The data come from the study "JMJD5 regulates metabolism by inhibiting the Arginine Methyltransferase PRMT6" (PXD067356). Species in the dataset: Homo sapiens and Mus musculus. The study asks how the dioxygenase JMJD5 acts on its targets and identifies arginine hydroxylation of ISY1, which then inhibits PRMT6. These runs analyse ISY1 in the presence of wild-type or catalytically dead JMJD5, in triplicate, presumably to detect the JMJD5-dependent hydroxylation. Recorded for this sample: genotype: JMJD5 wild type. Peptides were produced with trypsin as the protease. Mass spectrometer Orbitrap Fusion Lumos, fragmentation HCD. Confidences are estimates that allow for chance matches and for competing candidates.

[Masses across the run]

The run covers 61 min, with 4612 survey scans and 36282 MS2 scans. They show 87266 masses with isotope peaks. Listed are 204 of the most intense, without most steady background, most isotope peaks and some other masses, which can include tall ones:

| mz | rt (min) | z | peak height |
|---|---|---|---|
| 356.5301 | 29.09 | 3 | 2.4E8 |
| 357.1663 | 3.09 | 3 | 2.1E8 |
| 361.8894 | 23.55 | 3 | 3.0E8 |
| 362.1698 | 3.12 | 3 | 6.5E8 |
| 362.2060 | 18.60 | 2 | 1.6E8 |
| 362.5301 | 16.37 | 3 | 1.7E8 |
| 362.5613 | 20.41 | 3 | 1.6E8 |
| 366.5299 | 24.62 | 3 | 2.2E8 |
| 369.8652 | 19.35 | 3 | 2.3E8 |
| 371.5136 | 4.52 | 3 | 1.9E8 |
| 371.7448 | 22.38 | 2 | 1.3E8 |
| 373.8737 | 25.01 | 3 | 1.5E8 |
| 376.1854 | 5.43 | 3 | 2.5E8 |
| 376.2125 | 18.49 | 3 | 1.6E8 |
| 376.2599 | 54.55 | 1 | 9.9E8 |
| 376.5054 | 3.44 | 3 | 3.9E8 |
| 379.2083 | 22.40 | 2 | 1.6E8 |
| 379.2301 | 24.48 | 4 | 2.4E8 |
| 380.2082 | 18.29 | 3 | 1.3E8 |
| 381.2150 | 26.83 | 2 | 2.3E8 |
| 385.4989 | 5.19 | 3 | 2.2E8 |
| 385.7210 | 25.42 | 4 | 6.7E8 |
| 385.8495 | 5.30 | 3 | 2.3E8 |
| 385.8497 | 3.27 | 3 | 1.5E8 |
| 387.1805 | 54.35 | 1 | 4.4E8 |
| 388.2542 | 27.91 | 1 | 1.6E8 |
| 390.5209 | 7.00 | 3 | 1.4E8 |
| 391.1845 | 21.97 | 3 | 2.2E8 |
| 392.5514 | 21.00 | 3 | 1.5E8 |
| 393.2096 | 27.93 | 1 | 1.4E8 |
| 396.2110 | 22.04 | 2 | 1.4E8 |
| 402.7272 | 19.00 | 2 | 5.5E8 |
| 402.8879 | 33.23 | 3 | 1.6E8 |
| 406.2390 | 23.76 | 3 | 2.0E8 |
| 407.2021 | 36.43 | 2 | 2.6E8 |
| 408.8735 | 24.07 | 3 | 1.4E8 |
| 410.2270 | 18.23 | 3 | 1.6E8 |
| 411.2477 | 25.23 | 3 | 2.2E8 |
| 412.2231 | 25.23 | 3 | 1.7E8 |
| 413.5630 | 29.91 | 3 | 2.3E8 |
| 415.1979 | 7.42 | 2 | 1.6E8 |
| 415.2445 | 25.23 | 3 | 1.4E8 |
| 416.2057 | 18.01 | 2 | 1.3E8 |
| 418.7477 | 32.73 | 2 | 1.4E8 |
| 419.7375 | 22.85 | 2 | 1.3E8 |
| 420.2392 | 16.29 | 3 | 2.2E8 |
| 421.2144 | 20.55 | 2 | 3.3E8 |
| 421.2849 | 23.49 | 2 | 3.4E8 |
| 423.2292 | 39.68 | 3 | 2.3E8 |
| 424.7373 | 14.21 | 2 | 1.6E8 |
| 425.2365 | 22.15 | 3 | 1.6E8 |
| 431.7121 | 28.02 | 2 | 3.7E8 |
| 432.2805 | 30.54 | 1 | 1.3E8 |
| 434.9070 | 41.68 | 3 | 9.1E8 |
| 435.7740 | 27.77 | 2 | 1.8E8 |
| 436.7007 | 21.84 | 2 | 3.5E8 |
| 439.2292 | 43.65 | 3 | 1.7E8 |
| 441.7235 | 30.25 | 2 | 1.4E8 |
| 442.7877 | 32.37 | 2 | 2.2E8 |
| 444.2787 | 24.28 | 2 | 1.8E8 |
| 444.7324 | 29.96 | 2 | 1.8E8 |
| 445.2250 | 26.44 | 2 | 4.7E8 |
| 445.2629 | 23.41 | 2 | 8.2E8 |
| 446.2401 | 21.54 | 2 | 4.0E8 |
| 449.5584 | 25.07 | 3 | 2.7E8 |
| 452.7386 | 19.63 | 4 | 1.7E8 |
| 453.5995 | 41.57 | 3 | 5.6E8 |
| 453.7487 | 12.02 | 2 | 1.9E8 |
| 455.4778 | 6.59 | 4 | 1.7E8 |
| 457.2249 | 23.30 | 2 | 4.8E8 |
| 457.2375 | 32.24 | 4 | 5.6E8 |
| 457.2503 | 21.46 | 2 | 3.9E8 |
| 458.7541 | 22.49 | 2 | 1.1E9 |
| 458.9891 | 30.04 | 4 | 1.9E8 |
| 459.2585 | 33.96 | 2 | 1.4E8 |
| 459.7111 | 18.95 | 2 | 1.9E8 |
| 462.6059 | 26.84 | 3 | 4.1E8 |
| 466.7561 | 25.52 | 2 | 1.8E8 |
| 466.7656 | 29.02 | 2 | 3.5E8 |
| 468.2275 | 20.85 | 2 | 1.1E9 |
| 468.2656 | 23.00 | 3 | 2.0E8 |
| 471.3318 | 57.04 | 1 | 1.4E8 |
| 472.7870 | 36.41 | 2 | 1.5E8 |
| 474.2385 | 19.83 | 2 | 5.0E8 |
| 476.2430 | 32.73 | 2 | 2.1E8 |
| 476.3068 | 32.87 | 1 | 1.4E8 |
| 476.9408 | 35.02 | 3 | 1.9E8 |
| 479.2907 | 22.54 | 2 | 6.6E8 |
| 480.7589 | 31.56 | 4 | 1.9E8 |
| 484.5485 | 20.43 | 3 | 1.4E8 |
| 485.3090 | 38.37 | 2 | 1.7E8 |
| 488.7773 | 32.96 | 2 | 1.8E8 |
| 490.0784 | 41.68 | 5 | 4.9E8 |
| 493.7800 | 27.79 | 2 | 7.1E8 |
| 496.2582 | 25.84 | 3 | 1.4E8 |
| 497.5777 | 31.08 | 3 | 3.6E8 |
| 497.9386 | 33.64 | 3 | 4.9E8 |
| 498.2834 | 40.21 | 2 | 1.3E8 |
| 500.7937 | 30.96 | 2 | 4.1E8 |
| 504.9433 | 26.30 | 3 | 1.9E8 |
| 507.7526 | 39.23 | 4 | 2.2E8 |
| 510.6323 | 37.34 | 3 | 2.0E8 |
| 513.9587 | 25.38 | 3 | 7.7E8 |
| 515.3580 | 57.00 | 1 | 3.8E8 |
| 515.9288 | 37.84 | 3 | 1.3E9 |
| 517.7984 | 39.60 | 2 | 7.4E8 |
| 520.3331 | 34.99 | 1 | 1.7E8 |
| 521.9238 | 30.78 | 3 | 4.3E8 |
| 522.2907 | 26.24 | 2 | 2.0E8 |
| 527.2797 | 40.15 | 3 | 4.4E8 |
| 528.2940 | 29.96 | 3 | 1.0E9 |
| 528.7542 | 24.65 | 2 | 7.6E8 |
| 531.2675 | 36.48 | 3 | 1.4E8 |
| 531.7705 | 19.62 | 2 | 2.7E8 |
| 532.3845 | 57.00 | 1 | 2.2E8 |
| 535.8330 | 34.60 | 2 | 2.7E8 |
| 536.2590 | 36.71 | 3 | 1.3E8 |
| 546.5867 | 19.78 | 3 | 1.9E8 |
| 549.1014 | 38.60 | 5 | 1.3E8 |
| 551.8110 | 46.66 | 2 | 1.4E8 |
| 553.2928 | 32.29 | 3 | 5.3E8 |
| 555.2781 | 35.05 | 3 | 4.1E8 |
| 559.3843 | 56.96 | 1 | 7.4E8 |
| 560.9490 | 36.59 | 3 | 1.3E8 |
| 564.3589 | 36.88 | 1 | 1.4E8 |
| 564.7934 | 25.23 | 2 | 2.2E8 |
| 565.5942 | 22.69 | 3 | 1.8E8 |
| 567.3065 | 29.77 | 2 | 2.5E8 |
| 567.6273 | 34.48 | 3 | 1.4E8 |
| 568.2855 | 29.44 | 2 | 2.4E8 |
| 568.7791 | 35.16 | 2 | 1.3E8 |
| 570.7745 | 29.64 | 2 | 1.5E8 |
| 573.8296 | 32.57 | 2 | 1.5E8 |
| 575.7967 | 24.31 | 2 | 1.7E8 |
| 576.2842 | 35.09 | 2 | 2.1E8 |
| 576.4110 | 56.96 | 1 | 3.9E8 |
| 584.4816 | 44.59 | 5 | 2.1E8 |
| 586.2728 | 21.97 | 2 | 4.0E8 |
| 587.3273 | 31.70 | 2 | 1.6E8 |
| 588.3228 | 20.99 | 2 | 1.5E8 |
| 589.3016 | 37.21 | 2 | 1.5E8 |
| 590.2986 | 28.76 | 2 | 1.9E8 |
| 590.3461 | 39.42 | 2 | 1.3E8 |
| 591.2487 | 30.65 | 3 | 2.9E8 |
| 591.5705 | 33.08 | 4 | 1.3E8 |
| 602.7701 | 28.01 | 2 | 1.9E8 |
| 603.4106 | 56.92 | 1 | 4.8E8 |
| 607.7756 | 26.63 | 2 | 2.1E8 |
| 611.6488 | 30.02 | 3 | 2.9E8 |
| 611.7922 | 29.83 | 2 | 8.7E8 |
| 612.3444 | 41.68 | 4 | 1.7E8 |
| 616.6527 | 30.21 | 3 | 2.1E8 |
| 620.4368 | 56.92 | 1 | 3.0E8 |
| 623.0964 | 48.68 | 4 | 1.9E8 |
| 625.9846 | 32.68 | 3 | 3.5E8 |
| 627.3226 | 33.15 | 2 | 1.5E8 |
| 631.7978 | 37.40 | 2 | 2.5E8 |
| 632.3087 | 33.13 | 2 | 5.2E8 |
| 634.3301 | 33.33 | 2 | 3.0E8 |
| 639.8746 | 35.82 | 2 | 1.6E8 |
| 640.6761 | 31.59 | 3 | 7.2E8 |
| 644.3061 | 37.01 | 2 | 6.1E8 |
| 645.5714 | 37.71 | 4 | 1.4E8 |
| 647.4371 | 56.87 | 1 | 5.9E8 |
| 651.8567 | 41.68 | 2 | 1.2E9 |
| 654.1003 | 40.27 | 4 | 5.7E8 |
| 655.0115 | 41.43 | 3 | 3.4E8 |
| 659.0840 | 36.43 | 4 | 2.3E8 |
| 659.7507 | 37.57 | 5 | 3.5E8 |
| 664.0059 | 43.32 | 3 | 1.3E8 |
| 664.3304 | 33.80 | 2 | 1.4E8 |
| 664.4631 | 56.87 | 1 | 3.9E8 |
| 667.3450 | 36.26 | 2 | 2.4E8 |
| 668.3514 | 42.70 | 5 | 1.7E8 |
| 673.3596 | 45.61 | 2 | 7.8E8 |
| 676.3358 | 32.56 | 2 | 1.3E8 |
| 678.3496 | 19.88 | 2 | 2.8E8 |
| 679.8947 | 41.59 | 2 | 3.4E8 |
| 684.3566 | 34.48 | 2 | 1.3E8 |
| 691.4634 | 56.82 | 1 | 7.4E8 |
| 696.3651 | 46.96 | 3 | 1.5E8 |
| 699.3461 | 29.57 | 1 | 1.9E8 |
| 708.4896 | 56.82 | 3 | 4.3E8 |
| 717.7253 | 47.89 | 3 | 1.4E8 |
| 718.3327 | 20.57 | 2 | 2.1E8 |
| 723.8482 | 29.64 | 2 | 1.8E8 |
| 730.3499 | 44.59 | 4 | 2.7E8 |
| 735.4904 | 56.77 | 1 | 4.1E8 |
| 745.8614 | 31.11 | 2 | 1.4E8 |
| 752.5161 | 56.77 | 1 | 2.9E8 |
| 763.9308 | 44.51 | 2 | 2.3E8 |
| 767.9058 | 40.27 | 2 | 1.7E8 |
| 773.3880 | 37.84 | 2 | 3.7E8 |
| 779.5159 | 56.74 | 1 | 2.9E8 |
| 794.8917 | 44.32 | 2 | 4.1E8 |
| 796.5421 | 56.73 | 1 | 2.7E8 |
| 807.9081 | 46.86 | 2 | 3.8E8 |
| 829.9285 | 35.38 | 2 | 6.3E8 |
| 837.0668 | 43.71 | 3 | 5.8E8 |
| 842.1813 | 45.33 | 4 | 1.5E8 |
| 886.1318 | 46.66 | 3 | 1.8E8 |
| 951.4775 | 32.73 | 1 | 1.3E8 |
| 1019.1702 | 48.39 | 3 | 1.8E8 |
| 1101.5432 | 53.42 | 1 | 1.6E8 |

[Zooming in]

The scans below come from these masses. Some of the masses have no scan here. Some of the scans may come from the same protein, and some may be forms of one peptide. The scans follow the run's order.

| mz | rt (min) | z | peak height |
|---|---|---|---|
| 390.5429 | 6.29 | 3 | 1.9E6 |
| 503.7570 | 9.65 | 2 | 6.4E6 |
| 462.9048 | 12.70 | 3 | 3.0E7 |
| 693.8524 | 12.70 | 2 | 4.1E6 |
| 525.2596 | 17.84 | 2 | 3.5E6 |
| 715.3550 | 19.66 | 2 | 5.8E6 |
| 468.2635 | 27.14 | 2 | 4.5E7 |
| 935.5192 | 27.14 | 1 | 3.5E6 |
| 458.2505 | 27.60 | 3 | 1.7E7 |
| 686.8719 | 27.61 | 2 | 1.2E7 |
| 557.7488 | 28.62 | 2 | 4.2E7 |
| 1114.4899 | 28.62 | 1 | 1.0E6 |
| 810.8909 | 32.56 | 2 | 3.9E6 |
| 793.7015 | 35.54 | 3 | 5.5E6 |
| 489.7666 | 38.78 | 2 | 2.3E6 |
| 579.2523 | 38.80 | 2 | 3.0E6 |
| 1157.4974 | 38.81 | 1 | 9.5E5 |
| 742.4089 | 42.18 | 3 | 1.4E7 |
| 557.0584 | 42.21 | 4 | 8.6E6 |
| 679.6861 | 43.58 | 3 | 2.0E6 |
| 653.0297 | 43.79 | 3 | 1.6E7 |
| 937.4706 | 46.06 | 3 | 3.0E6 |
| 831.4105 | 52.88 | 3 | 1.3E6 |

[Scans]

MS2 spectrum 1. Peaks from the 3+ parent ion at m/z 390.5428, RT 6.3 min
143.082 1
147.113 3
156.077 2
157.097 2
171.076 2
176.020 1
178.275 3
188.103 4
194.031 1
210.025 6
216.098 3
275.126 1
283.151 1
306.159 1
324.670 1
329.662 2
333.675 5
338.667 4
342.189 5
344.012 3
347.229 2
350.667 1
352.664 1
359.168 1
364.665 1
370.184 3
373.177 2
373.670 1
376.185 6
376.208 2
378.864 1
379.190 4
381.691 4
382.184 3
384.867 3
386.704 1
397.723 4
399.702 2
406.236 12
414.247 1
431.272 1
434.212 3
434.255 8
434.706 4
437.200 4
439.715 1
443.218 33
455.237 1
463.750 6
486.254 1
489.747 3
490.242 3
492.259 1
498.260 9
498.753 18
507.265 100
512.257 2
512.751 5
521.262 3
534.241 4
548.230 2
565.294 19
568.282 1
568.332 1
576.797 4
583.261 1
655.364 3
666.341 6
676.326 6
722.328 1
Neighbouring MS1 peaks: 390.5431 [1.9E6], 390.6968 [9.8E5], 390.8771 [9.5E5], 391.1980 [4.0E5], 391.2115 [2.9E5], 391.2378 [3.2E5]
Matches:
1. [Carbamyl]-ISDRSHRQK | high, 90%
Fragment assignments: y1 +K = 147.113 | y3 +RQ = 431.272 | y4 +H = 568.332 | y5 +S = 655.364 | y6 2+ +R = 406.236 | y7 2+ +D = 463.750 | y8 2+ +S = 507.265 | b1 +[Carbamyl]-I = 157.097 | b8 2+ = 512.257 | y3-NH3 = 414.247 | y6-NH3 2+ = 397.723 | y7-NH3 2+ = 455.237 | y8-H2O 2+ = 498.260 | y8-NH3 2+ = 498.753 | b6-NH3 = 722.328 | b7-NH3 2+ = 439.715 | precursor-NH3 3+ = 384.867 | int. SDR = 359.168

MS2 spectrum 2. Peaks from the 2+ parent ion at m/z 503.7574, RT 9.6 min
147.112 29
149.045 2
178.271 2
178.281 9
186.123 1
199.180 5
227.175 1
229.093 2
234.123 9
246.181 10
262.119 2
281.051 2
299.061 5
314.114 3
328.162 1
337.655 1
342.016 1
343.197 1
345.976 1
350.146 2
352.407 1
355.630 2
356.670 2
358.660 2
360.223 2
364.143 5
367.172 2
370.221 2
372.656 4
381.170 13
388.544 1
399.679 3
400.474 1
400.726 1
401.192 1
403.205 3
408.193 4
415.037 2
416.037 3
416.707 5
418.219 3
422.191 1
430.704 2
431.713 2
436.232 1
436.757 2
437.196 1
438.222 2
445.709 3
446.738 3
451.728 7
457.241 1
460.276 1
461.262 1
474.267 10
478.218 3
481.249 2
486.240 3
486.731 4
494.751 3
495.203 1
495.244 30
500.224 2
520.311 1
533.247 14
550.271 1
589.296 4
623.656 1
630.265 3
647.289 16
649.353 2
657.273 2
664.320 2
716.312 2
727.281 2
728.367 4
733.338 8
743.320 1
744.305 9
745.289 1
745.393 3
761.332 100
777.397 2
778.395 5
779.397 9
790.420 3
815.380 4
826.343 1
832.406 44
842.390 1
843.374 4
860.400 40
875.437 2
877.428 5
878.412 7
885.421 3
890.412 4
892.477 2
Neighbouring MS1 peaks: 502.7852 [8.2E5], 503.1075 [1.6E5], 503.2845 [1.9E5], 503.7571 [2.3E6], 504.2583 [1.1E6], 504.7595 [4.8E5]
Matches:
1. NFRDNNVK | very high, 99%
Fragment assignments: y1 +K = 147.112 | y2 +V = 246.181 | y3 +N = 360.223 | y4 +N = 474.267 | y5 +D = 589.296 | y6 +R = 745.393 | y7 2+ +F = 446.738 | b2 +NF = 262.119 | b3 +R = 418.219 | b4 +D = 533.247 | b5 +N = 647.289 | b6 +N = 761.332 | b6 2+ = 381.170 | b7 +V = 860.400 | b7 2+ = 430.704 | y3-NH3 = 343.197 | y4-NH3 = 457.241 | y6-NH3 = 728.367 | y7-NH3 = 875.437 | y7-NH3 2+ = 438.222 | b3-NH3 = 401.192 | b5-NH3 = 630.265 | b6-H2O = 743.320 | b6-NH3 = 744.305 | b6-NH3 2+ = 372.656 | b7-H2O = 842.390 | b7-NH3 = 843.374 | b7-NH3 2+ = 422.191 | a2 = 234.123 | a6 = 733.338 | a7 = 832.406 | precursor-H2O 2+ = 494.751 | precursor-NH3 2+ = 495.244 | int. NN = 229.093 | int. NNV = 328.162 | int. RDNN = 500.224

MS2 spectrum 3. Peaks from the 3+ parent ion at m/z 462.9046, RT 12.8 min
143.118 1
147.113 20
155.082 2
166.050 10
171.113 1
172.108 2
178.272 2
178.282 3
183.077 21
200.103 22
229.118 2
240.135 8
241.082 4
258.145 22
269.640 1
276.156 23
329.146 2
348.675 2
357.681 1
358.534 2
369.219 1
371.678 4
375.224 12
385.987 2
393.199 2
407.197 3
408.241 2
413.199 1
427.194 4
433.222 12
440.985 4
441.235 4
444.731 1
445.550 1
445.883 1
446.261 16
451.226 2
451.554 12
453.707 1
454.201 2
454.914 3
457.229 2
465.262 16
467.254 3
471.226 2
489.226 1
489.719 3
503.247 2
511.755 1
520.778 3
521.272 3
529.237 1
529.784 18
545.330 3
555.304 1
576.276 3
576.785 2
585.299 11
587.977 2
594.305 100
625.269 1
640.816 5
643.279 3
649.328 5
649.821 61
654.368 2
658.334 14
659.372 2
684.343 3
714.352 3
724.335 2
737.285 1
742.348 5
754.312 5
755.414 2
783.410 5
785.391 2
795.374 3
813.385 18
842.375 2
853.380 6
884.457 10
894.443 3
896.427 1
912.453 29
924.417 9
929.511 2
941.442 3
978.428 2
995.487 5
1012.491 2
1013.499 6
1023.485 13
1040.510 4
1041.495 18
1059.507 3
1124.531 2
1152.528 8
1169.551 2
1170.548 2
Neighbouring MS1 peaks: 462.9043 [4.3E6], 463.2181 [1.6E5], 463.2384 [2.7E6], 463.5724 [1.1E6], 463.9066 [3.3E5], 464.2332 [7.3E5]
Matches:
1. AQEENRNVAVEK | very high, 99%
Fragment assignments: y1 +K = 147.113 | y2 +E = 276.156 | y3 +V = 375.224 | y4 +A = 446.261 | y5 +V = 545.330 | y6 +N = 659.372 | y7 2+ +R = 408.241 | y8 +N = 929.511 | y8 2+ = 465.262 | y9 2+ +E = 529.784 | y10 2+ +E = 594.305 | y11 2+ +Q = 658.334 | b2 +AQ = 200.103 | b3 +E = 329.146 | b7 = 842.375 | b8 +V = 941.442 | b8 2+ = 471.226 | b9 +A = 1012.491 | y2-H2O = 258.145 | y9-H2O 2+ = 520.778 | y9-NH3 2+ = 521.272 | y10-H2O 2+ = 585.299 | y11-H2O 2+ = 649.328 | y11-NH3 2+ = 649.821 | b2-NH3 = 183.077 | b8-NH3 = 924.417 | a2 = 172.108 | precursor-NH3 3+ = 457.229 | int. VA-CO = 143.118 | int. VA = 171.113 | int. VE = 229.118 | int. EENR = 529.237

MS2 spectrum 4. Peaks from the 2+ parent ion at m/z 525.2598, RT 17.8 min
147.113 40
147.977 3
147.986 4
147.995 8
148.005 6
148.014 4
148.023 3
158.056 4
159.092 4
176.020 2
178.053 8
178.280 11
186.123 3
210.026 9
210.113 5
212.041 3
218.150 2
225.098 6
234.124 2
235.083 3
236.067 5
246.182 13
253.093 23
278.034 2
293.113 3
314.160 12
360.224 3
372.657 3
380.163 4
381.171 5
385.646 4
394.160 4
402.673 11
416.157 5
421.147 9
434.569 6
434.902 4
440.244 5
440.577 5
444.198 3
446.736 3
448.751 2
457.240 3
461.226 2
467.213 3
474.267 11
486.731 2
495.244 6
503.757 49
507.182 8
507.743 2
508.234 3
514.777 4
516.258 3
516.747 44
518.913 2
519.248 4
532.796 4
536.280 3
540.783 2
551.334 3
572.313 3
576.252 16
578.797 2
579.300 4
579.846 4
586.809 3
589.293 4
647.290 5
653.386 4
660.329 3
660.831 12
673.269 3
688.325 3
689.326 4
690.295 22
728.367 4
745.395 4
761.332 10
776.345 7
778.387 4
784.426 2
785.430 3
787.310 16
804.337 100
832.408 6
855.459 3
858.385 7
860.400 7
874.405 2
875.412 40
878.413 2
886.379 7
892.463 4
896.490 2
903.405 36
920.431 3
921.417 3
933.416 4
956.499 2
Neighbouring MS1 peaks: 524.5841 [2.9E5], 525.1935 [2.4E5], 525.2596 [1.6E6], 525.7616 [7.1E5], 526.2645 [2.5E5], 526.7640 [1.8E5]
Against scan 2, this peptide measures about 43.00 Da heavier. The peaks in common include that scan's y1, y2, y3, y4, y5, y6 and y7 2+. Shifted by that mass, divided by the ion's charge: that scan's b3 to 461.226, b4 to 576.252, b5 to 690.295, b6 to 804.337, b6 2+ to 402.673.
Matches:
1. [Carbamyl]-NFRDNNVK | high, 90%
Fragment assignments: y1 +K = 147.113 | y2 +V = 246.182 | y3 +N = 360.224 | y4 +N = 474.267 | y5 +D = 589.293 | y6 +R = 745.395 | y7 +F = 892.463 | y7 2+ = 446.736 | b1 +[Carbamyl]-N = 158.056 | b3 +FR = 461.226 | b4 +D = 576.252 | b5 +N = 690.295 | b6 +N = 804.337 | b6 2+ = 402.673 | b7 +V = 903.405 | y4-NH3 = 457.240 | y6-NH3 = 728.367 | b3-NH3 = 444.198 | b5-NH3 = 673.269 | b6-NH3 = 787.310 | b6-NH3 2+ = 394.160 | b7-NH3 = 886.379 | a6 = 776.345 | a7 = 875.412 | precursor-H2O 2+ = 516.258 | precursor-NH3 2+ = 516.747

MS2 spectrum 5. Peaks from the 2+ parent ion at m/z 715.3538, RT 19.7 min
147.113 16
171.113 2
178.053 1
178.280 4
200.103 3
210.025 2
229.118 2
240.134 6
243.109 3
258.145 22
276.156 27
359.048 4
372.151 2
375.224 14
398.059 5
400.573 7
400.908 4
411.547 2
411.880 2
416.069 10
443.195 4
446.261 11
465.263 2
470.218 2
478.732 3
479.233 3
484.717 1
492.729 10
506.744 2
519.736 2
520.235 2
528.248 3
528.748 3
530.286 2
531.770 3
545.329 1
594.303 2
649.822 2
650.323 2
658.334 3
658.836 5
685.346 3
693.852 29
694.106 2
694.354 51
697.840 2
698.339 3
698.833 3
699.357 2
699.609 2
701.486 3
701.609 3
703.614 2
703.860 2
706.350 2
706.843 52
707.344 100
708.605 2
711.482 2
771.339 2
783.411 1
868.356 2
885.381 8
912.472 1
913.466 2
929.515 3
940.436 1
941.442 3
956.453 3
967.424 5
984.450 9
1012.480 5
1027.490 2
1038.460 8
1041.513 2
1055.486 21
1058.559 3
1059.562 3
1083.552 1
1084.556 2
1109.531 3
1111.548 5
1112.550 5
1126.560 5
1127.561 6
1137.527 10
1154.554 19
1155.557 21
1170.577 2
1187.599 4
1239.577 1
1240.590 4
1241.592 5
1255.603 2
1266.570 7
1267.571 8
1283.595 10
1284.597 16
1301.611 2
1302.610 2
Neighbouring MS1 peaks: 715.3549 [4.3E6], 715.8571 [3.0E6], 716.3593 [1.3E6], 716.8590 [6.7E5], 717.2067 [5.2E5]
Against scan 3, this peptide measures about 43.00 Da heavier. The peaks in common include scan 3's y2, y3, y4, y5, y8, y8 2+, y10 2+ and y11 2+. Shifted by that mass, divided by the ion's charge: that scan's b2 to 243.109, b3 to 372.151, b7 to 885.381, b8 to 984.450, b8 2+ to 492.729.
Matches:
1. [Carbamyl]-AQEENRNVAVEK | high, 90%
Fragment assignments: y1 +K = 147.113 | y2 +E = 276.156 | y3 +V = 375.224 | y4 +A = 446.261 | y5 +V = 545.329 | y8 +NRN = 929.515 | y8 2+ = 465.263 | y9 +E = 1058.559 | y10 +E = 1187.599 | y10 2+ = 594.303 | y11 2+ +Q = 658.334 | b2 +[Carbamyl]-AQ = 243.109 | b3 +E = 372.151 | b6 +ENR = 771.339 | b7 +N = 885.381 | b7 2+ = 443.195 | b8 +V = 984.450 | b8 2+ = 492.729 | b9 +A = 1055.486 | b9 2+ = 528.248 | b10 +V = 1154.554 | b11 +E = 1283.595 | y2-H2O = 258.145 | y10-NH3 = 1170.577 | y11-NH3 2+ = 649.822 | b7-NH3 = 868.356 | b8-NH3 = 967.424 | b9-NH3 = 1038.460 | b9-NH3 2+ = 519.736 | b10-NH3 = 1137.527 | b11-NH3 = 1266.570 | a8 = 956.453 | a9 = 1027.490 | a10 = 1126.560 | a11 = 1255.603 | precursor-H2O 2+ = 706.350 | precursor-NH3 2+ = 706.843 | int. VA = 171.113 | int. VE = 229.118 | b9-NH3 2+ isotope = 520.235 | b9 2+ isotope = 528.748 | y11-NH3 2+ isotope = 650.323 | y9 isotope = 1059.562 | a10 isotope = 1127.561 | b10 isotope = 1155.557 | b11-NH3 isotope = 1267.571 | b11 isotope = 1284.597

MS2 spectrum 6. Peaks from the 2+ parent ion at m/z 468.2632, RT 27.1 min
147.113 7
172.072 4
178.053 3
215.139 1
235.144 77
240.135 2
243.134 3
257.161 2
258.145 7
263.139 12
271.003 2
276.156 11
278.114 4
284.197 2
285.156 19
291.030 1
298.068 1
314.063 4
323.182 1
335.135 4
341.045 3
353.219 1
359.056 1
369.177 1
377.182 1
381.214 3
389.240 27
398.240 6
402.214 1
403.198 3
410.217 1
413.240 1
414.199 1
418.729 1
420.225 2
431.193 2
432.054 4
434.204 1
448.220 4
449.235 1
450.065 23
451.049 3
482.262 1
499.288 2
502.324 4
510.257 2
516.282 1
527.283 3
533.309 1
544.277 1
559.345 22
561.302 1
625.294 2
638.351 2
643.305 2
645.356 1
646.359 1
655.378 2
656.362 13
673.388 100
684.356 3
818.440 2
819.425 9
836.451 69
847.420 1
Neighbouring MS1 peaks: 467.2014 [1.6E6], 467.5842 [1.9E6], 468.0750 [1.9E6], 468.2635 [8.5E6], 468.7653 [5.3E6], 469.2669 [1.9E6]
Matches:
1. VYNGILEK | very high, 99%
Fragment assignments: y1 +K = 147.113 | y2 +E = 276.156 | y3 +L = 389.240 | y4 +I = 502.324 | y5 +G = 559.345 | y6 +N = 673.388 | y7 +Y = 836.451 | y7 2+ = 418.729 | b2 +VY = 263.139 | b3 +N = 377.182 | b4 +G = 434.204 | y2-H2O = 258.145 | y6-H2O = 655.378 | y6-NH3 = 656.362 | y7-H2O = 818.440 | y7-NH3 = 819.425 | y7-NH3 2+ = 410.217 | a2 = 235.144 | int. NG = 172.072 | int. LE-CO = 215.139 | int. LE = 243.134 | int. YN = 278.114 | int. GIL = 284.197 | int. NGI = 285.156 | int. YNG = 335.135 | int. NGIL = 398.240 | int. GILE = 413.240 | int. YNGI = 448.220

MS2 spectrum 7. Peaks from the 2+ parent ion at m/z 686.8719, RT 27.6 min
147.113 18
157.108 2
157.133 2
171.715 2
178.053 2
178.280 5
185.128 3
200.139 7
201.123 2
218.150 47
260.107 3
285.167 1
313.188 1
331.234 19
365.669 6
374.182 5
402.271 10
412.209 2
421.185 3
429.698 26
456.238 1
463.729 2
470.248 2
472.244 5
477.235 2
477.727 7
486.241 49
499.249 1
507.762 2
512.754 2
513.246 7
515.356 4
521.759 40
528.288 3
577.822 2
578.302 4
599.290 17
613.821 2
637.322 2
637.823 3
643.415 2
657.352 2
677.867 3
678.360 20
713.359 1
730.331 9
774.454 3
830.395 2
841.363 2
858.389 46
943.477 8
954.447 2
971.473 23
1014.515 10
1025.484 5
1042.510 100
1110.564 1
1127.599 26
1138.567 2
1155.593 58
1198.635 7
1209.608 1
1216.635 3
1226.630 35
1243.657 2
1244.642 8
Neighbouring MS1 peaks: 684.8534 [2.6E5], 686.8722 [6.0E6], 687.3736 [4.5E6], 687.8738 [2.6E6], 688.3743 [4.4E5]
Matches:
1. RQNAEMQLAIAK | very high, 99%
Fragment assignments: y1 +K = 147.113 | y2 +A = 218.150 | y3 +I = 331.234 | y4 +A = 402.271 | y5 +L = 515.356 | y6 +Q = 643.415 | y7 +M = 774.454 | y11 = 1216.635 | b2 +RQ = 285.167 | b4 +NA = 470.248 | b5 +E = 599.290 | b6 +M = 730.331 | b6 2+ = 365.669 | b7 +Q = 858.389 | b7 2+ = 429.698 | b8 +L = 971.473 | b8 2+ = 486.241 | b9 +A = 1042.510 | b9 2+ = 521.759 | b10 +I = 1155.593 | b10 2+ = 578.302 | b11 +A = 1226.630 | b11 2+ = 613.821 | y2-H2O = 200.139 | y2-NH3 = 201.123 | y11-H2O = 1198.635 | b7-NH3 = 841.363 | b7-NH3 2+ = 421.185 | b8-NH3 = 954.447 | b8-H2O 2+ = 477.235 | b8-NH3 2+ = 477.727 | b9-NH3 = 1025.484 | b9-H2O 2+ = 512.754 | b9-NH3 2+ = 513.246 | b10-NH3 = 1138.567 | b11-NH3 = 1209.608 | a7 = 830.395 | a8 = 943.477 | a9 = 1014.515 | a10 = 1127.599 | precursor-H2O 2+ = 677.867 | precursor-NH3 2+ = 678.360 | int. LA-CO = 157.133 | int. LA = 185.128 | int. MQ = 260.107 | int. QLA = 313.188

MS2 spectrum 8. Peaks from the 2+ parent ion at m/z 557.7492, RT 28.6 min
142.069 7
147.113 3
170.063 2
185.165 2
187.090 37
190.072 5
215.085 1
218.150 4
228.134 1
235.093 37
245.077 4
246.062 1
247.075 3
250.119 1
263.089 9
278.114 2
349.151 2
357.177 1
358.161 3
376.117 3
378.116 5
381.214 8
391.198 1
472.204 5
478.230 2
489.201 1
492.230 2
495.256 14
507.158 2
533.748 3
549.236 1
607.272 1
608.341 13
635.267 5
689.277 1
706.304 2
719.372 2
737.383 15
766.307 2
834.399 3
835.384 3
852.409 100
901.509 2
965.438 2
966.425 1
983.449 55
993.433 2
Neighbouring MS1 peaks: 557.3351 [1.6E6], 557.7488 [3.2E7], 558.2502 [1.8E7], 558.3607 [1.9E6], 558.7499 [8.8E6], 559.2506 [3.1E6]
Matches:
1. MMDEINYAK | very high, 99%
Fragment assignments: y1 +K = 147.113 | y2 +A = 218.150 | y3 +Y = 381.214 | y4 +N = 495.256 | y5 +I = 608.341 | y6 +E = 737.383 | y7 +D = 852.409 | y8 +M = 983.449 | y8 2+ = 492.230 | b2 +MM = 263.089 | b3 +D = 378.116 | b4 +E = 507.158 | y4-NH3 = 478.230 | y6-H2O = 719.372 | y7-H2O = 834.399 | y7-NH3 = 835.384 | y8-H2O = 965.438 | y8-NH3 = 966.425 | b2-H2O = 245.077 | a2 = 235.093 | precursor-NH3 2+ = 549.236 | int. IN = 228.134 | int. MD = 247.075 | int. NY-CO = 250.119 | int. NY = 278.114 | int. NYA = 349.151 | int. EIN = 357.177 | int. DEI = 358.161 | int. MDE = 376.117 | int. INY = 391.198 | int. DEIN = 472.204 | int. MDEI = 489.201

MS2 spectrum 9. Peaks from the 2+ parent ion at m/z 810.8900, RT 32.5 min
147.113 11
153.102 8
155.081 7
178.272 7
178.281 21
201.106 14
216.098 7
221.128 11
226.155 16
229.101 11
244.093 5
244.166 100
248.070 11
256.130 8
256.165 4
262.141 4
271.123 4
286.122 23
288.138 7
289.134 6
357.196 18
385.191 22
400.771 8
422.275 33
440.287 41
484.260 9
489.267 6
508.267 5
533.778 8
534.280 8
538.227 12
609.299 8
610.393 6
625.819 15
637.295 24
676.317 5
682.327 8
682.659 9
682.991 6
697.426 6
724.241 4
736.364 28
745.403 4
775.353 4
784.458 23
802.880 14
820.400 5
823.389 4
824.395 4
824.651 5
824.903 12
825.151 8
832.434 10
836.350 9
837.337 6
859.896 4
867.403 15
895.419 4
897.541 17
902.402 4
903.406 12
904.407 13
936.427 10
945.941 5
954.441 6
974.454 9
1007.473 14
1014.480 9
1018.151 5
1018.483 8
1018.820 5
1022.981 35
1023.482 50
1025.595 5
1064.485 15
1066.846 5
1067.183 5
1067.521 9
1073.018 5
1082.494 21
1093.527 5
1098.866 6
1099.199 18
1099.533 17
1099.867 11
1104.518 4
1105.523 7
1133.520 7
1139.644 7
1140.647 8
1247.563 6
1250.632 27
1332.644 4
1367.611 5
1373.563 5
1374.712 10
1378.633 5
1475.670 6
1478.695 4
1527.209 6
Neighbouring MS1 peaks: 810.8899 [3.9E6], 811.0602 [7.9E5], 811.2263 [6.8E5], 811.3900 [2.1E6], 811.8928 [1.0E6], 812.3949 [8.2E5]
Matches:
1. SC[Carbamidomethyl]SM[Oxidation]NQLSSGIPVPK | very high, 99%
Fragment assignments: y1 +K = 147.113 | y2 +P = 244.166 | y4 +PV = 440.287 | y6 +GI = 610.393 | y7 +S = 697.426 | y8 +S = 784.458 | y9 +L = 897.541 | y10 +Q = 1025.595 | y11 +N = 1139.644 | b2 +SC[Carbamidomethyl] = 248.070 | b6 = 724.241 | y2-H2O = 226.155 | y4-H2O = 422.275 | y11 isotope = 1140.647

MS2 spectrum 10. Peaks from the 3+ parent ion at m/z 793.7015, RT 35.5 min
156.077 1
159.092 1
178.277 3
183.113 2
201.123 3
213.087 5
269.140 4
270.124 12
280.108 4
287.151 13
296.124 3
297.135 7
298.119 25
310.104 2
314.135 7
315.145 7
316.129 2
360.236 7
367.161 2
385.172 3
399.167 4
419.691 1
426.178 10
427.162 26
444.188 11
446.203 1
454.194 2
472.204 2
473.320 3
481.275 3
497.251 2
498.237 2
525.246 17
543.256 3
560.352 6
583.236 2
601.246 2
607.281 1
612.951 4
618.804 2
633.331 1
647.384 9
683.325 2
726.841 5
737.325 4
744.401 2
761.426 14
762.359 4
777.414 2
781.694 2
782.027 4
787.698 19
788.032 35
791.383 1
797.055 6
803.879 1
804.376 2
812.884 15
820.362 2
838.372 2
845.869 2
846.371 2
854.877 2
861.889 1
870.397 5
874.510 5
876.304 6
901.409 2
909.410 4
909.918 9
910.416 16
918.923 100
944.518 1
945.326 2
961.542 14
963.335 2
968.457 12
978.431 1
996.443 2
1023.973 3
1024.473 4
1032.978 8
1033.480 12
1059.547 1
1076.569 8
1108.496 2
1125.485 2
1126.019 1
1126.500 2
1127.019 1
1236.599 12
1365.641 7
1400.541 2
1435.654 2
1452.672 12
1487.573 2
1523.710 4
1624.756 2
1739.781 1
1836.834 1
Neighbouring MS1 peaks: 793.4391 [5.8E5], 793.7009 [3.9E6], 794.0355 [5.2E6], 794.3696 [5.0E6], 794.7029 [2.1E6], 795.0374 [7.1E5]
Matches:
1. QWEVPDTASEC[Carbamidomethyl]DSLNSSIGRK | very high, 99%
Fragment assignments: y3 +GRK = 360.236 | y4 +I = 473.320 | y5 +S = 560.352 | y6 +S = 647.384 | y7 +N = 761.426 | y8 +L = 874.510 | y9 +S = 961.542 | y9 2+ = 481.275 | y10 +D = 1076.569 | y11 +C[Carbamidomethyl] = 1236.599 | y11 2+ = 618.804 | y12 +E = 1365.641 | y12 2+ = 683.325 | y13 +S = 1452.672 | y13 2+ = 726.841 | y14 +A = 1523.710 | y14 2+ = 762.359 | y15 +T = 1624.756 | y15 2+ = 812.884 | y16 +D = 1739.781 | y16 2+ = 870.397 | y17 +P = 1836.834 | y17 2+ = 918.923 | y18 2+ +V = 968.457 | y19 2+ +E = 1032.978 | y20 2+ +W = 1126.019 | b2 +QW = 315.145 | b3 +E = 444.188 | b4 +V = 543.256 | y7-NH3 = 744.401 | y9-NH3 = 944.518 | y10-NH3 = 1059.547 | y13-NH3 = 1435.654 | y15-H2O 2+ = 803.879 | y15-NH3 2+ = 804.376 | y16-NH3 2+ = 861.889 | y17-H2O 2+ = 909.918 | y17-NH3 2+ = 910.416 | y19-H2O 2+ = 1023.973 | y19-NH3 2+ = 1024.473 | b2-H2O = 297.135 | b2-NH3 = 298.119 | b3-H2O = 426.178 | b3-NH3 = 427.162 | b4-H2O = 525.246 | b6-H2O = 737.325 | b7-H2O = 838.372 | b8-H2O = 909.410 | b9-H2O = 996.443 | b10-H2O = 1125.485 | b12-H2O = 1400.541 | b13-H2O = 1487.573 | a2 = 287.151 | precursor-H2O 3+ = 787.698 | precursor-NH3 3+ = 788.032 | int. SL-H2O = 183.113 | int. SL = 201.123 | int. PD = 213.087 | int. PDT-H2O = 296.124 | int. PDT = 314.135 | int. WE = 316.129 | int. PDTA = 385.172 | int. PDTAS = 472.204 | int. PDTASE = 601.246 | imm. W = 159.092 | y19 2+ isotope = 1033.480

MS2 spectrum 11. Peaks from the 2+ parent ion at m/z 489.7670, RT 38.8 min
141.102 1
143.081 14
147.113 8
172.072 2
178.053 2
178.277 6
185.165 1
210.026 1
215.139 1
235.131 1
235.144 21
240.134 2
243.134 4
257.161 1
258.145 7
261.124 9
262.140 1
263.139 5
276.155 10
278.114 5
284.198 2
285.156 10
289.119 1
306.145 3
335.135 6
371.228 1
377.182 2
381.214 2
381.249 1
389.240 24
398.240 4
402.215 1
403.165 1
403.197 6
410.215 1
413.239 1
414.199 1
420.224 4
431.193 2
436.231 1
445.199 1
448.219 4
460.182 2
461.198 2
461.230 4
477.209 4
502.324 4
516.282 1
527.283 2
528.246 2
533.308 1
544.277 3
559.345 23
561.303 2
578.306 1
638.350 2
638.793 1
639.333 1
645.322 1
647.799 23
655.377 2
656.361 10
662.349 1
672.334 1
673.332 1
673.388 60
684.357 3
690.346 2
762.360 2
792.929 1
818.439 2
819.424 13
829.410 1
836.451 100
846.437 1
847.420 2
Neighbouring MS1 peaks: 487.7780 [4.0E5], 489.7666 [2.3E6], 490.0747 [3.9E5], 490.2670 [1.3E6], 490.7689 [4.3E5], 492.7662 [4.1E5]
Against scan 6, this peptide measures about 43.01 Da heavier. Recurring here: that scan's y1, y2, y3, y4, y5, y6 and y7. Moved by the same mass: that scan's b2 to 306.145, b4 to 477.209.
Matches:
1. [Carbamyl]-VYNGILEK | moderate, 80%
2. anything else | very low, 20%
Fragment assignments: y1 +K = 147.113 | y2 +E = 276.155 | y3 +L = 389.240 | y4 +I = 502.324 | y5 +G = 559.345 | y6 +N = 673.388 | y7 +Y = 836.451 | b1 +[Carbamyl]-V = 143.081 | b2 +Y = 306.145 | b4 +NG = 477.209 | y2-H2O = 258.145 | y3-H2O = 371.228 | y6-H2O = 655.377 | y6-NH3 = 656.361 | y7-H2O = 818.439 | y7-NH3 = 819.424 | y7-NH3 2+ = 410.215 | b3-NH3 = 403.165 | b4-NH3 = 460.182 | int. NG = 172.072 | int. LE-CO = 215.139 | int. LE = 243.134 | int. YN = 278.114 | int. GIL = 284.198 | int. NGI = 285.156 | int. YNG = 335.135 | int. NGIL = 398.240 | int. GILE = 413.239 | int. YNGI = 448.219

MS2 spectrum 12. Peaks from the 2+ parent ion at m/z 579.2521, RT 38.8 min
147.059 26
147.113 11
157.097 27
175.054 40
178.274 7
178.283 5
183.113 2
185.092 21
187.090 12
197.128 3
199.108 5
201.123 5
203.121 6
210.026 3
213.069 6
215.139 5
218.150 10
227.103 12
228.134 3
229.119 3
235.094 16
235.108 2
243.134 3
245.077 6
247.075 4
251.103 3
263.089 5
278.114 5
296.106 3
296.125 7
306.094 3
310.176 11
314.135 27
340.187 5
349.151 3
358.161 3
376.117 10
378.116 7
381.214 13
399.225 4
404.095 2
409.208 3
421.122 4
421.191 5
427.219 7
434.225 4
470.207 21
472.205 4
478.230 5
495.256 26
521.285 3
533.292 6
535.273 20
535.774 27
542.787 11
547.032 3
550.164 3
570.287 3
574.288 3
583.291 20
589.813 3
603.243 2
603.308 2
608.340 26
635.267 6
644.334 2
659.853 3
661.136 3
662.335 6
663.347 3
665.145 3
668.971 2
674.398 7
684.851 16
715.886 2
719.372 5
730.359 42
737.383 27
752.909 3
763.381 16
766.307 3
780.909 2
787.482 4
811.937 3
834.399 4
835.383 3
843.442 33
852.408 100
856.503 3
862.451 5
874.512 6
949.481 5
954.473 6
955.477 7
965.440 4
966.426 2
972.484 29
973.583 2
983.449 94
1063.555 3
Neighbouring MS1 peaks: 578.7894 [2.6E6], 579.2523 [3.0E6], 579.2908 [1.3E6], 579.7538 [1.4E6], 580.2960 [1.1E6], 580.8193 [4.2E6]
Relative to scan 8, the neutral mass is about 43.01 Da heavier. The peaks in common include that scan's y1, y2, y3, y4, y5, y6, y7 and y8. Shifted by that mass: that scan's b2 to 306.094, b3 to 421.122, b4 to 550.164.
Matches:
1. [Carbamyl]-MMDEINYAK | high, 85%
2. anything else | very low, 15%
Fragment assignments: y1 +K = 147.113 | y2 +A = 218.150 | y3 +Y = 381.214 | y4 +N = 495.256 | y5 +I = 608.340 | y6 +E = 737.383 | y7 +D = 852.408 | y8 +M = 983.449 | b1 +[Carbamyl]-M = 175.054 | b2 +M = 306.094 | b3 +D = 421.122 | b4 +E = 550.164 | y2-NH3 = 201.123 | y4-NH3 = 478.230 | y6-H2O = 719.372 | y7-H2O = 834.399 | y7-NH3 = 835.383 | y8-H2O = 965.440 | y8-NH3 = 966.426 | a1 = 147.059 | int. EI-CO = 215.139 | int. IN = 228.134 | int. YA = 235.108 | int. EI = 243.134 | int. DE = 245.077 | int. MD = 247.075 | int. NY = 278.114 | int. NYA = 349.151 | int. DEI = 358.161 | int. MDE = 376.117 | int. DEIN = 472.205

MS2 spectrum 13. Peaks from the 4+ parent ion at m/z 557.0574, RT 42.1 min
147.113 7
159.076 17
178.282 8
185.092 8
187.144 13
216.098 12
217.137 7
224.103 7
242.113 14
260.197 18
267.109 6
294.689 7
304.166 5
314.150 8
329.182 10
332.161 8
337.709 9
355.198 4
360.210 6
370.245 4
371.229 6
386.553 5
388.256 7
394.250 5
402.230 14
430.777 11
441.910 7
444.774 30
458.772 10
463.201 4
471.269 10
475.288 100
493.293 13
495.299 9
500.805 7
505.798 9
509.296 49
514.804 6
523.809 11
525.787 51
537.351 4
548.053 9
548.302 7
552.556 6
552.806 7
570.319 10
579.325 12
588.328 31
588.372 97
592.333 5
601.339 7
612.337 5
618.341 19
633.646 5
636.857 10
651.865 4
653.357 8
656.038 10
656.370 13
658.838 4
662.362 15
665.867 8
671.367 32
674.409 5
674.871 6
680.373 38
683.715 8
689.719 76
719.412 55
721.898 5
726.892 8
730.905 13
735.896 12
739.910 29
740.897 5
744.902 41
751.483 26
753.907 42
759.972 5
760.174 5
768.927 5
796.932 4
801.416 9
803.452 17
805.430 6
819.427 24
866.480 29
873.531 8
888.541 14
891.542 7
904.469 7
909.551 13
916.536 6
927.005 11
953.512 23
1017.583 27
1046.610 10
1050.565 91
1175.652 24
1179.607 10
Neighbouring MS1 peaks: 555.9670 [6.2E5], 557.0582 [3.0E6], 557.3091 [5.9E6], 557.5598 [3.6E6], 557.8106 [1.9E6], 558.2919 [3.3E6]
Matches:
1. GTTLPRIAVHEPSFMISQLK | very high, 99%
Fragment assignments: y1 +K = 147.113 | y2 +L = 260.197 | y3 +Q = 388.256 | y4 +S = 475.288 | y5 +I = 588.372 | y5 2+ = 294.689 | y6 +M = 719.412 | y6 2+ = 360.210 | y7 +F = 866.480 | y8 +S = 953.512 | y9 +P = 1050.565 | y9 2+ = 525.787 | y10 +E = 1179.607 | y11 2+ +H = 658.838 | y16 2+ = 927.005 | y16 3+ = 618.341 | y17 3+ +L = 656.038 | y18 3+ +T = 689.719 | b2 +GT = 159.076 | b9 = 909.551 | b10 +H = 1046.610 | b10 2+ = 523.809 | b11 +E = 1175.652 | b11 2+ = 588.328 | b12 2+ +P = 636.857 | b13 2+ +S = 680.373 | b14 2+ +F = 753.907 | b15 2+ +M = 819.427 | y3-H2O = 370.245 | y3-NH3 = 371.229 | b3-H2O = 242.113 | b4-H2O = 355.198 | b9-H2O = 891.542 | b10-H2O 2+ = 514.804 | b11-H2O 2+ = 579.325 | b13-H2O 2+ = 671.367 | b14-H2O 2+ = 744.902 | precursor-H2O 4+ = 552.556 | precursor-NH3 4+ = 552.806 | int. PS = 185.092 | int. SQ = 216.098 | int. HE = 267.109 | int. PSF-H2O = 314.150 | int. ISQ = 329.182 | int. PSF = 332.161 | int. PSFM = 463.201 | int. PRIAV = 537.351 | int. PRIAVH = 674.409 | y17 3+ isotope = 656.370

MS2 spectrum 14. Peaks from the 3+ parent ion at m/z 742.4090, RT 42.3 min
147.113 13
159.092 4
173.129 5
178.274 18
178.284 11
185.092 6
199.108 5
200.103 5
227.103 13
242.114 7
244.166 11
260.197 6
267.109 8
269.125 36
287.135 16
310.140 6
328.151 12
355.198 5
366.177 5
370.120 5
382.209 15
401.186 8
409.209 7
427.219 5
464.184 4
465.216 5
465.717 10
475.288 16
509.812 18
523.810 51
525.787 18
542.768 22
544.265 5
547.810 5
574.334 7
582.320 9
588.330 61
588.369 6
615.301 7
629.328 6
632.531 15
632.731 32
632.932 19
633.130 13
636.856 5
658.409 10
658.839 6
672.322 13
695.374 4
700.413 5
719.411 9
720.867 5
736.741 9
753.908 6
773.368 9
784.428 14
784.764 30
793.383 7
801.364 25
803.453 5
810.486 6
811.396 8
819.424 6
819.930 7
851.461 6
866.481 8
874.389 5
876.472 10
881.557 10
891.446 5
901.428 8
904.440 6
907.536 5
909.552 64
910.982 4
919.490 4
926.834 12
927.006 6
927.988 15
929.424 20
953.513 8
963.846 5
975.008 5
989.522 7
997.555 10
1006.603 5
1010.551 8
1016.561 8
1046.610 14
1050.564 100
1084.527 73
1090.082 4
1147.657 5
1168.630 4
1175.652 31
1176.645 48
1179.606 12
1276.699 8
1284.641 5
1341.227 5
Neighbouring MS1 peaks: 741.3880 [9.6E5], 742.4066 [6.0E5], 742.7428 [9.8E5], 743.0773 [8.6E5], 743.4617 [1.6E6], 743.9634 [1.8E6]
Same neutral mass as scan 13, at another charge and at about the same time. Recurring here: that scan's y6, y7, y8, y9, y9 2+, y10, y11 2+ and y16 2+.
Matches:
1. GTTLPRIAVHEPSFMISQLK | very high, 99%
Fragment assignments: y1 +K = 147.113 | y2 +L = 260.197 | y4 +SQ = 475.288 | y5 +I = 588.369 | y6 +M = 719.411 | y7 +F = 866.481 | y8 +S = 953.513 | y9 +P = 1050.564 | y9 2+ = 525.787 | y10 +E = 1179.606 | y11 2+ +H = 658.839 | y16 2+ = 927.006 | b8 = 810.486 | b9 +V = 909.552 | b10 +H = 1046.610 | b10 2+ = 523.810 | b11 +E = 1175.652 | b11 2+ = 588.330 | b12 2+ +P = 636.856 | b14 2+ +SF = 753.908 | b15 2+ +M = 819.424 | b17 2+ +IS = 919.490 | b3-H2O = 242.114 | b4-H2O = 355.198 | b18-NH3 2+ = 975.008 | a9 = 881.557 | a11 = 1147.657 | int. VHE = 366.177 | b15 2+ isotope = 819.930

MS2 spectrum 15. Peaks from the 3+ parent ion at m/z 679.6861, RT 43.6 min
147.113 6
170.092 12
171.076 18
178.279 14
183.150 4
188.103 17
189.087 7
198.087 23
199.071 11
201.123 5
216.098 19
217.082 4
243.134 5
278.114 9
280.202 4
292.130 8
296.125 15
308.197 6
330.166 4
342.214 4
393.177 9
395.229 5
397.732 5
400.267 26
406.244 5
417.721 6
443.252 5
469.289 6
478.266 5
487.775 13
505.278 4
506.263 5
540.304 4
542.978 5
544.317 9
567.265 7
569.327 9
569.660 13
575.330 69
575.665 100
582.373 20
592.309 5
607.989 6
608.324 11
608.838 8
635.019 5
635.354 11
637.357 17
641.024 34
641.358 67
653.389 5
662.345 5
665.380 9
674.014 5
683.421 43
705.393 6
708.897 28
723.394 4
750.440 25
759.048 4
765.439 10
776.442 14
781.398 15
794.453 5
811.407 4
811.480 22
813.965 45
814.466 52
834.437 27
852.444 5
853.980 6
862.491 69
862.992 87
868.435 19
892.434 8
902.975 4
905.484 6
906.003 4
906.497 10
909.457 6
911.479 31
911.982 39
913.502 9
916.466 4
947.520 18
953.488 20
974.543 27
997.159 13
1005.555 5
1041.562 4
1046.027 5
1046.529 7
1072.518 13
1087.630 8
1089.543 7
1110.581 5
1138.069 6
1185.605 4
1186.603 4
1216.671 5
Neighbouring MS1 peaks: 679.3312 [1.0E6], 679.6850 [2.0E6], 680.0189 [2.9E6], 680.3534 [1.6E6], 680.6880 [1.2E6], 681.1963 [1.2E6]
Matches:
1. QSPPLSLEIYQTLS[Phospho]PRK | very high, 99%
Fragment assignments: y1 +K = 147.113 | y3 +PR = 400.267 | y4 +S[Phospho] = 567.265 | y6 +TL = 781.398 | y7 +Q = 909.457 | y8 +Y = 1072.518 | y9 +I = 1185.605 | y15 2+ = 911.479 | y15 3+ = 607.989 | b2 +QS = 216.098 | b8 = 852.444 | y4-H3PO4 = 469.289 | y5-H3PO4 = 582.373 | y5-H2O = 662.345 | y6-H3PO4 = 683.421 | y6-H3PO4 2+ = 342.214 | y7-H3PO4 = 811.480 | y7-NH3 = 892.434 | y7-H3PO4 2+ = 406.244 | y8-H3PO4 = 974.543 | y8-H3PO4 2+ = 487.775 | y9-H3PO4 = 1087.630 | y9-H3PO4 2+ = 544.317 | y10-H3PO4 = 1216.671 | y10-H3PO4 2+ = 608.838 | y11-H3PO4 2+ = 665.380 | y12-H3PO4 2+ = 708.897 | y13-H3PO4 2+ = 765.439 | y14-H3PO4 2+ = 813.965 | y15-H3PO4 2+ = 862.491 | y16-H3PO4 2+ = 906.003 | b2-H2O = 198.087 | b2-NH3 = 199.071 | b3-NH3 = 296.125 | b4-NH3 = 393.177 | b5-H2O = 505.278 | b5-NH3 = 506.263 | b6-H2O = 592.309 | b7-H2O = 705.393 | b8-H2O = 834.437 | b9-H2O = 947.520 | b10-H2O = 1110.581 | a2 = 188.103 | precursor-NH3 3+ = 674.014 | int. LS = 201.123 | int. LE = 243.134 | int. YQ = 292.130 | int. PPL = 308.197 | int. SLE = 330.166 | int. SPPL = 395.229 | int. LSLE = 443.252 | int. PLSLE = 540.304 | int. PPLSLE = 637.357 | int. PLSLEI = 653.389 | y15 3+ isotope = 608.324 | y14-H3PO4 2+ isotope = 814.466 | y15-H3PO4 2+ isotope = 862.992 | y15 2+ isotope = 911.982 | y9 isotope = 1186.603

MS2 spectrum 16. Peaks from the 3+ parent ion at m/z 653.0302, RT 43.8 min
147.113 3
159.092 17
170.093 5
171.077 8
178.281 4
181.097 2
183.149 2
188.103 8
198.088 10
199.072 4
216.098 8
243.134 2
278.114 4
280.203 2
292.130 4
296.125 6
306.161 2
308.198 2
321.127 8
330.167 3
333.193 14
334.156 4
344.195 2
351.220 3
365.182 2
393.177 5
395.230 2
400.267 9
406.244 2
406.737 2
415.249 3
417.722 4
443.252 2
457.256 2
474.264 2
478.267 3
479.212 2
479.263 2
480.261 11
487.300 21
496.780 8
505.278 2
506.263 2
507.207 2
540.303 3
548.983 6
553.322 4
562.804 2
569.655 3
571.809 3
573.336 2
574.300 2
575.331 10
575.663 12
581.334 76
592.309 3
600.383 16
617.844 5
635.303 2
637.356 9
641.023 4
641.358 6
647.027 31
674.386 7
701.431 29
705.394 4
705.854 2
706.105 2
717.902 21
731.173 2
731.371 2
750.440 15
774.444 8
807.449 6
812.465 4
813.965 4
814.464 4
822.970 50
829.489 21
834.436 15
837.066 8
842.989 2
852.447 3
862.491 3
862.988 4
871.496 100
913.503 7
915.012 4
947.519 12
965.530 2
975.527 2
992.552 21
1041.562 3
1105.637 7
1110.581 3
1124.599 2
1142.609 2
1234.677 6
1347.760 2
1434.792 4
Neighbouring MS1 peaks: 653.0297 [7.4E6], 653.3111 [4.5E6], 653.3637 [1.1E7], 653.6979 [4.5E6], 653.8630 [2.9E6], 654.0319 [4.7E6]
Relative to scan 15, this peptide measures about 79.97 Da lighter. Shared peaks include scan 15's b2, b8, y1 and y3. Moved by the same mass: scan 15's y4 to 487.300, y6 to 701.431, y7 to 829.489, y8 to 992.552, y9 to 1105.637.
Matches:
1. QSPPLSLEIYQTLSPRK | very high, 99%
Fragment assignments: y1 +K = 147.113 | y3 +PR = 400.267 | y4 +S = 487.300 | y5 +L = 600.383 | y6 +T = 701.431 | y6 2+ = 351.220 | y7 +Q = 829.489 | y7 2+ = 415.249 | y8 +Y = 992.552 | y8 2+ = 496.780 | y9 +I = 1105.637 | y9 2+ = 553.322 | y10 +E = 1234.677 | y10 2+ = 617.844 | y11 +L = 1347.760 | y11 2+ = 674.386 | y12 +S = 1434.792 | y12 2+ = 717.902 | y13 2+ +L = 774.444 | y14 2+ +P = 822.970 | y14 3+ = 548.983 | y15 2+ +P = 871.496 | y15 3+ = 581.334 | y16 2+ +S = 915.012 | b2 +QS = 216.098 | b8 = 852.447 | b9 +I = 965.530 | y7-NH3 = 812.465 | y7-H2O 2+ = 406.244 | y7-NH3 2+ = 406.737 | y8-NH3 = 975.527 | y14-H2O 2+ = 813.965 | y14-NH3 2+ = 814.464 | y15-H2O 2+ = 862.491 | y15-NH3 2+ = 862.988 | b2-H2O = 198.088 | b2-NH3 = 199.072 | b3-NH3 = 296.125 | b4-NH3 = 393.177 | b5-H2O = 505.278 | b5-NH3 = 506.263 | b6-H2O = 592.309 | b7-H2O = 705.394 | b8-H2O = 834.436 | b9-H2O = 947.519 | b10-H2O = 1110.581 | a2 = 188.103 | precursor-H2O 3+ = 647.027 | int. LE = 243.134 | int. YQ = 292.130 | int. PPL = 308.198 | int. SLE = 330.167 | int. SPPL = 395.230 | int. LSLE = 443.252 | int. PLSLE = 540.303 | int. PPLSLE = 637.356

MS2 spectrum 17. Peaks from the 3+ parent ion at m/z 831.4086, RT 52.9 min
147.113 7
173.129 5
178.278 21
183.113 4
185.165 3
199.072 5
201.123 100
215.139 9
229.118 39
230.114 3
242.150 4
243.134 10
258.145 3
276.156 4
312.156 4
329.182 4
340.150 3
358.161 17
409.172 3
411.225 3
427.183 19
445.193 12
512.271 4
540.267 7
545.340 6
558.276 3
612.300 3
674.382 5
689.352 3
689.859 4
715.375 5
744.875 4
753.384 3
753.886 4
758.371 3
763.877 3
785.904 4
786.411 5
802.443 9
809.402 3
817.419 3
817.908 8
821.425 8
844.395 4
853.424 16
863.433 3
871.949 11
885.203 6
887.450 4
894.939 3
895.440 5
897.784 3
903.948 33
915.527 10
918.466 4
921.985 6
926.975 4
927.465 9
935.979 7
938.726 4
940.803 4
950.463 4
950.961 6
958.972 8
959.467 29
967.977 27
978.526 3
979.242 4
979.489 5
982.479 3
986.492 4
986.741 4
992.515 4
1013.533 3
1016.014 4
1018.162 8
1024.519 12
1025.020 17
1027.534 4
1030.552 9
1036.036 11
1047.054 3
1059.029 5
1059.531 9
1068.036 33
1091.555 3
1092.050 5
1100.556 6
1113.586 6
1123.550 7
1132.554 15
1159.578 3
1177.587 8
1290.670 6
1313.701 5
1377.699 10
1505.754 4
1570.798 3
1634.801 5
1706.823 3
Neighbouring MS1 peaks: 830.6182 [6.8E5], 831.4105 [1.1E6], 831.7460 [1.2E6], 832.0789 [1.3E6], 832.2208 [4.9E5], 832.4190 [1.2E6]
Matches:
1. DLESLQTAEQSLM[Oxidation]DLQERLEK | very high, 99%
Fragment assignments: y1 +K = 147.113 | y2 +E = 276.156 | y4 +RL = 545.340 | y5 +E = 674.382 | y6 +Q = 802.443 | y7 +L = 915.527 | y8 +D = 1030.552 | y9 +M[Oxidation] = 1177.587 | y10 +L = 1290.670 | y11 +S = 1377.699 | y11 2+ = 689.352 | y12 +Q = 1505.754 | y12 2+ = 753.384 | y13 +E = 1634.801 | y13 2+ = 817.908 | y14 2+ +A = 853.424 | y15 2+ +T = 903.948 | y16 2+ +Q = 967.977 | y17 2+ +L = 1024.519 | y18 2+ +S = 1068.036 | y19 2+ +E = 1132.554 | b2 +DL = 229.118 | b3 +E = 358.161 | b4 +S = 445.193 | b5 +L = 558.276 | y2-H2O = 258.145 | y5-NH3 2+ = 329.182 | y8-NH3 = 1013.533 | y9-CH4SO = 1113.586 | y9-H2O = 1159.578 | y11-CH4SO = 1313.701 | y12-NH3 2+ = 744.875 | y13-CH4SO = 1570.798 | y13-CH4SO 2+ = 785.904 | y14-CH4SO 2+ = 821.425 | y15-CH4SO 2+ = 871.949 | y15-H2O 2+ = 894.939 | y15-NH3 2+ = 895.440 | y16-CH4SO 2+ = 935.979 | y16-H2O 2+ = 958.972 | y16-NH3 2+ = 959.467 | y17-CH4SO 2+ = 992.515 | y17-NH3 2+ = 1016.014 | y18-CH4SO 2+ = 1036.036 | y18-H2O 2+ = 1059.029 | y18-NH3 2+ = 1059.531 | y19-CH4SO 2+ = 1100.556 | y19-H2O 2+ = 1123.550 | b3-H2O = 340.150 | b4-H2O = 427.183 | b5-H2O = 540.267 | a2 = 201.123 | int. LE-CO = 215.139 | int. QT = 230.114 | int. LQ = 242.150 | int. LE = 243.134 | y11 2+ isotope = 689.859 | y12 2+ isotope = 753.886 | y13-CH4SO 2+ isotope = 786.411 | y17 2+ isotope = 1025.020

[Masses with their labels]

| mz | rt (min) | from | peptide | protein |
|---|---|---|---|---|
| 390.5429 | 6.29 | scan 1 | [Carbamyl]-ISDRSHRQK | STIM2 |
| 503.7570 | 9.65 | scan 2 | NFRDNNVK | STIM2 |
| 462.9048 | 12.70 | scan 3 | AQEENRNVAVEK | STIM2 |
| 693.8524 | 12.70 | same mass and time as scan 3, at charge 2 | AQEENRNVAVEK | STIM2 |
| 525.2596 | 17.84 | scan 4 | [Carbamyl]-NFRDNNVK | STIM2 |
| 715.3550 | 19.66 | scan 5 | [Carbamyl]-AQEENRNVAVEK | STIM2 |
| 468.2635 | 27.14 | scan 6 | VYNGILEK | STIM2 |
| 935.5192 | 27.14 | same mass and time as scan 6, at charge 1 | VYNGILEK | STIM2 |
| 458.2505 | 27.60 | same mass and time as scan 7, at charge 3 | RQNAEMQLAIAK | STIM2 |
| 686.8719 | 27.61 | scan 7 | RQNAEMQLAIAK | STIM2 |
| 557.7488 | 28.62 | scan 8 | MMDEINYAK | STIM2 |
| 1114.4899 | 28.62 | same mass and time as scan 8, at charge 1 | MMDEINYAK | STIM2 |
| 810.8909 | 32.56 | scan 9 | SC[Carbamidomethyl]SM[Oxidation]NQLSSGIPVPK | STIM2 |
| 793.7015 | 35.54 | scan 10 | QWEVPDTASEC[Carbamidomethyl]DSLNSSIGRK | STIM2 |
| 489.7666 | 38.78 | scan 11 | [Carbamyl]-VYNGILEK (uncertain) | STIM2, if the peptide is right |
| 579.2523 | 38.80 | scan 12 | [Carbamyl]-MMDEINYAK | STIM2 |
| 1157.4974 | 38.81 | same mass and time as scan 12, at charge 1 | [Carbamyl]-MMDEINYAK | STIM2 |
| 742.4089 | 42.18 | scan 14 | GTTLPRIAVHEPSFMISQLK | STIM2 |
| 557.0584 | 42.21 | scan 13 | GTTLPRIAVHEPSFMISQLK | STIM2 |
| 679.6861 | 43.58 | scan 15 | QSPPLSLEIYQTLS[Phospho]PRK | STIM2 |
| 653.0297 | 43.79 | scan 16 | QSPPLSLEIYQTLSPRK | STIM2 |
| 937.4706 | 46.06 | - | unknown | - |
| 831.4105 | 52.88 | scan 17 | DLESLQTAEQSLM[Oxidation]DLQERLEK | STIM2 |

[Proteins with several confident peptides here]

- Scans 1, 2, 3, 4, 5, 6, 7, 8, 9, 10, 12, 13, 14, 15, 16 and 17: 11 peptides of Stromal interaction molecule 2 (STIM2, Q9P246). These scans cover residues 157-193, 251-283, 290-298, 370-381, 587-624 and 670-692 of its 746 residues. Scan 11 may belong here too.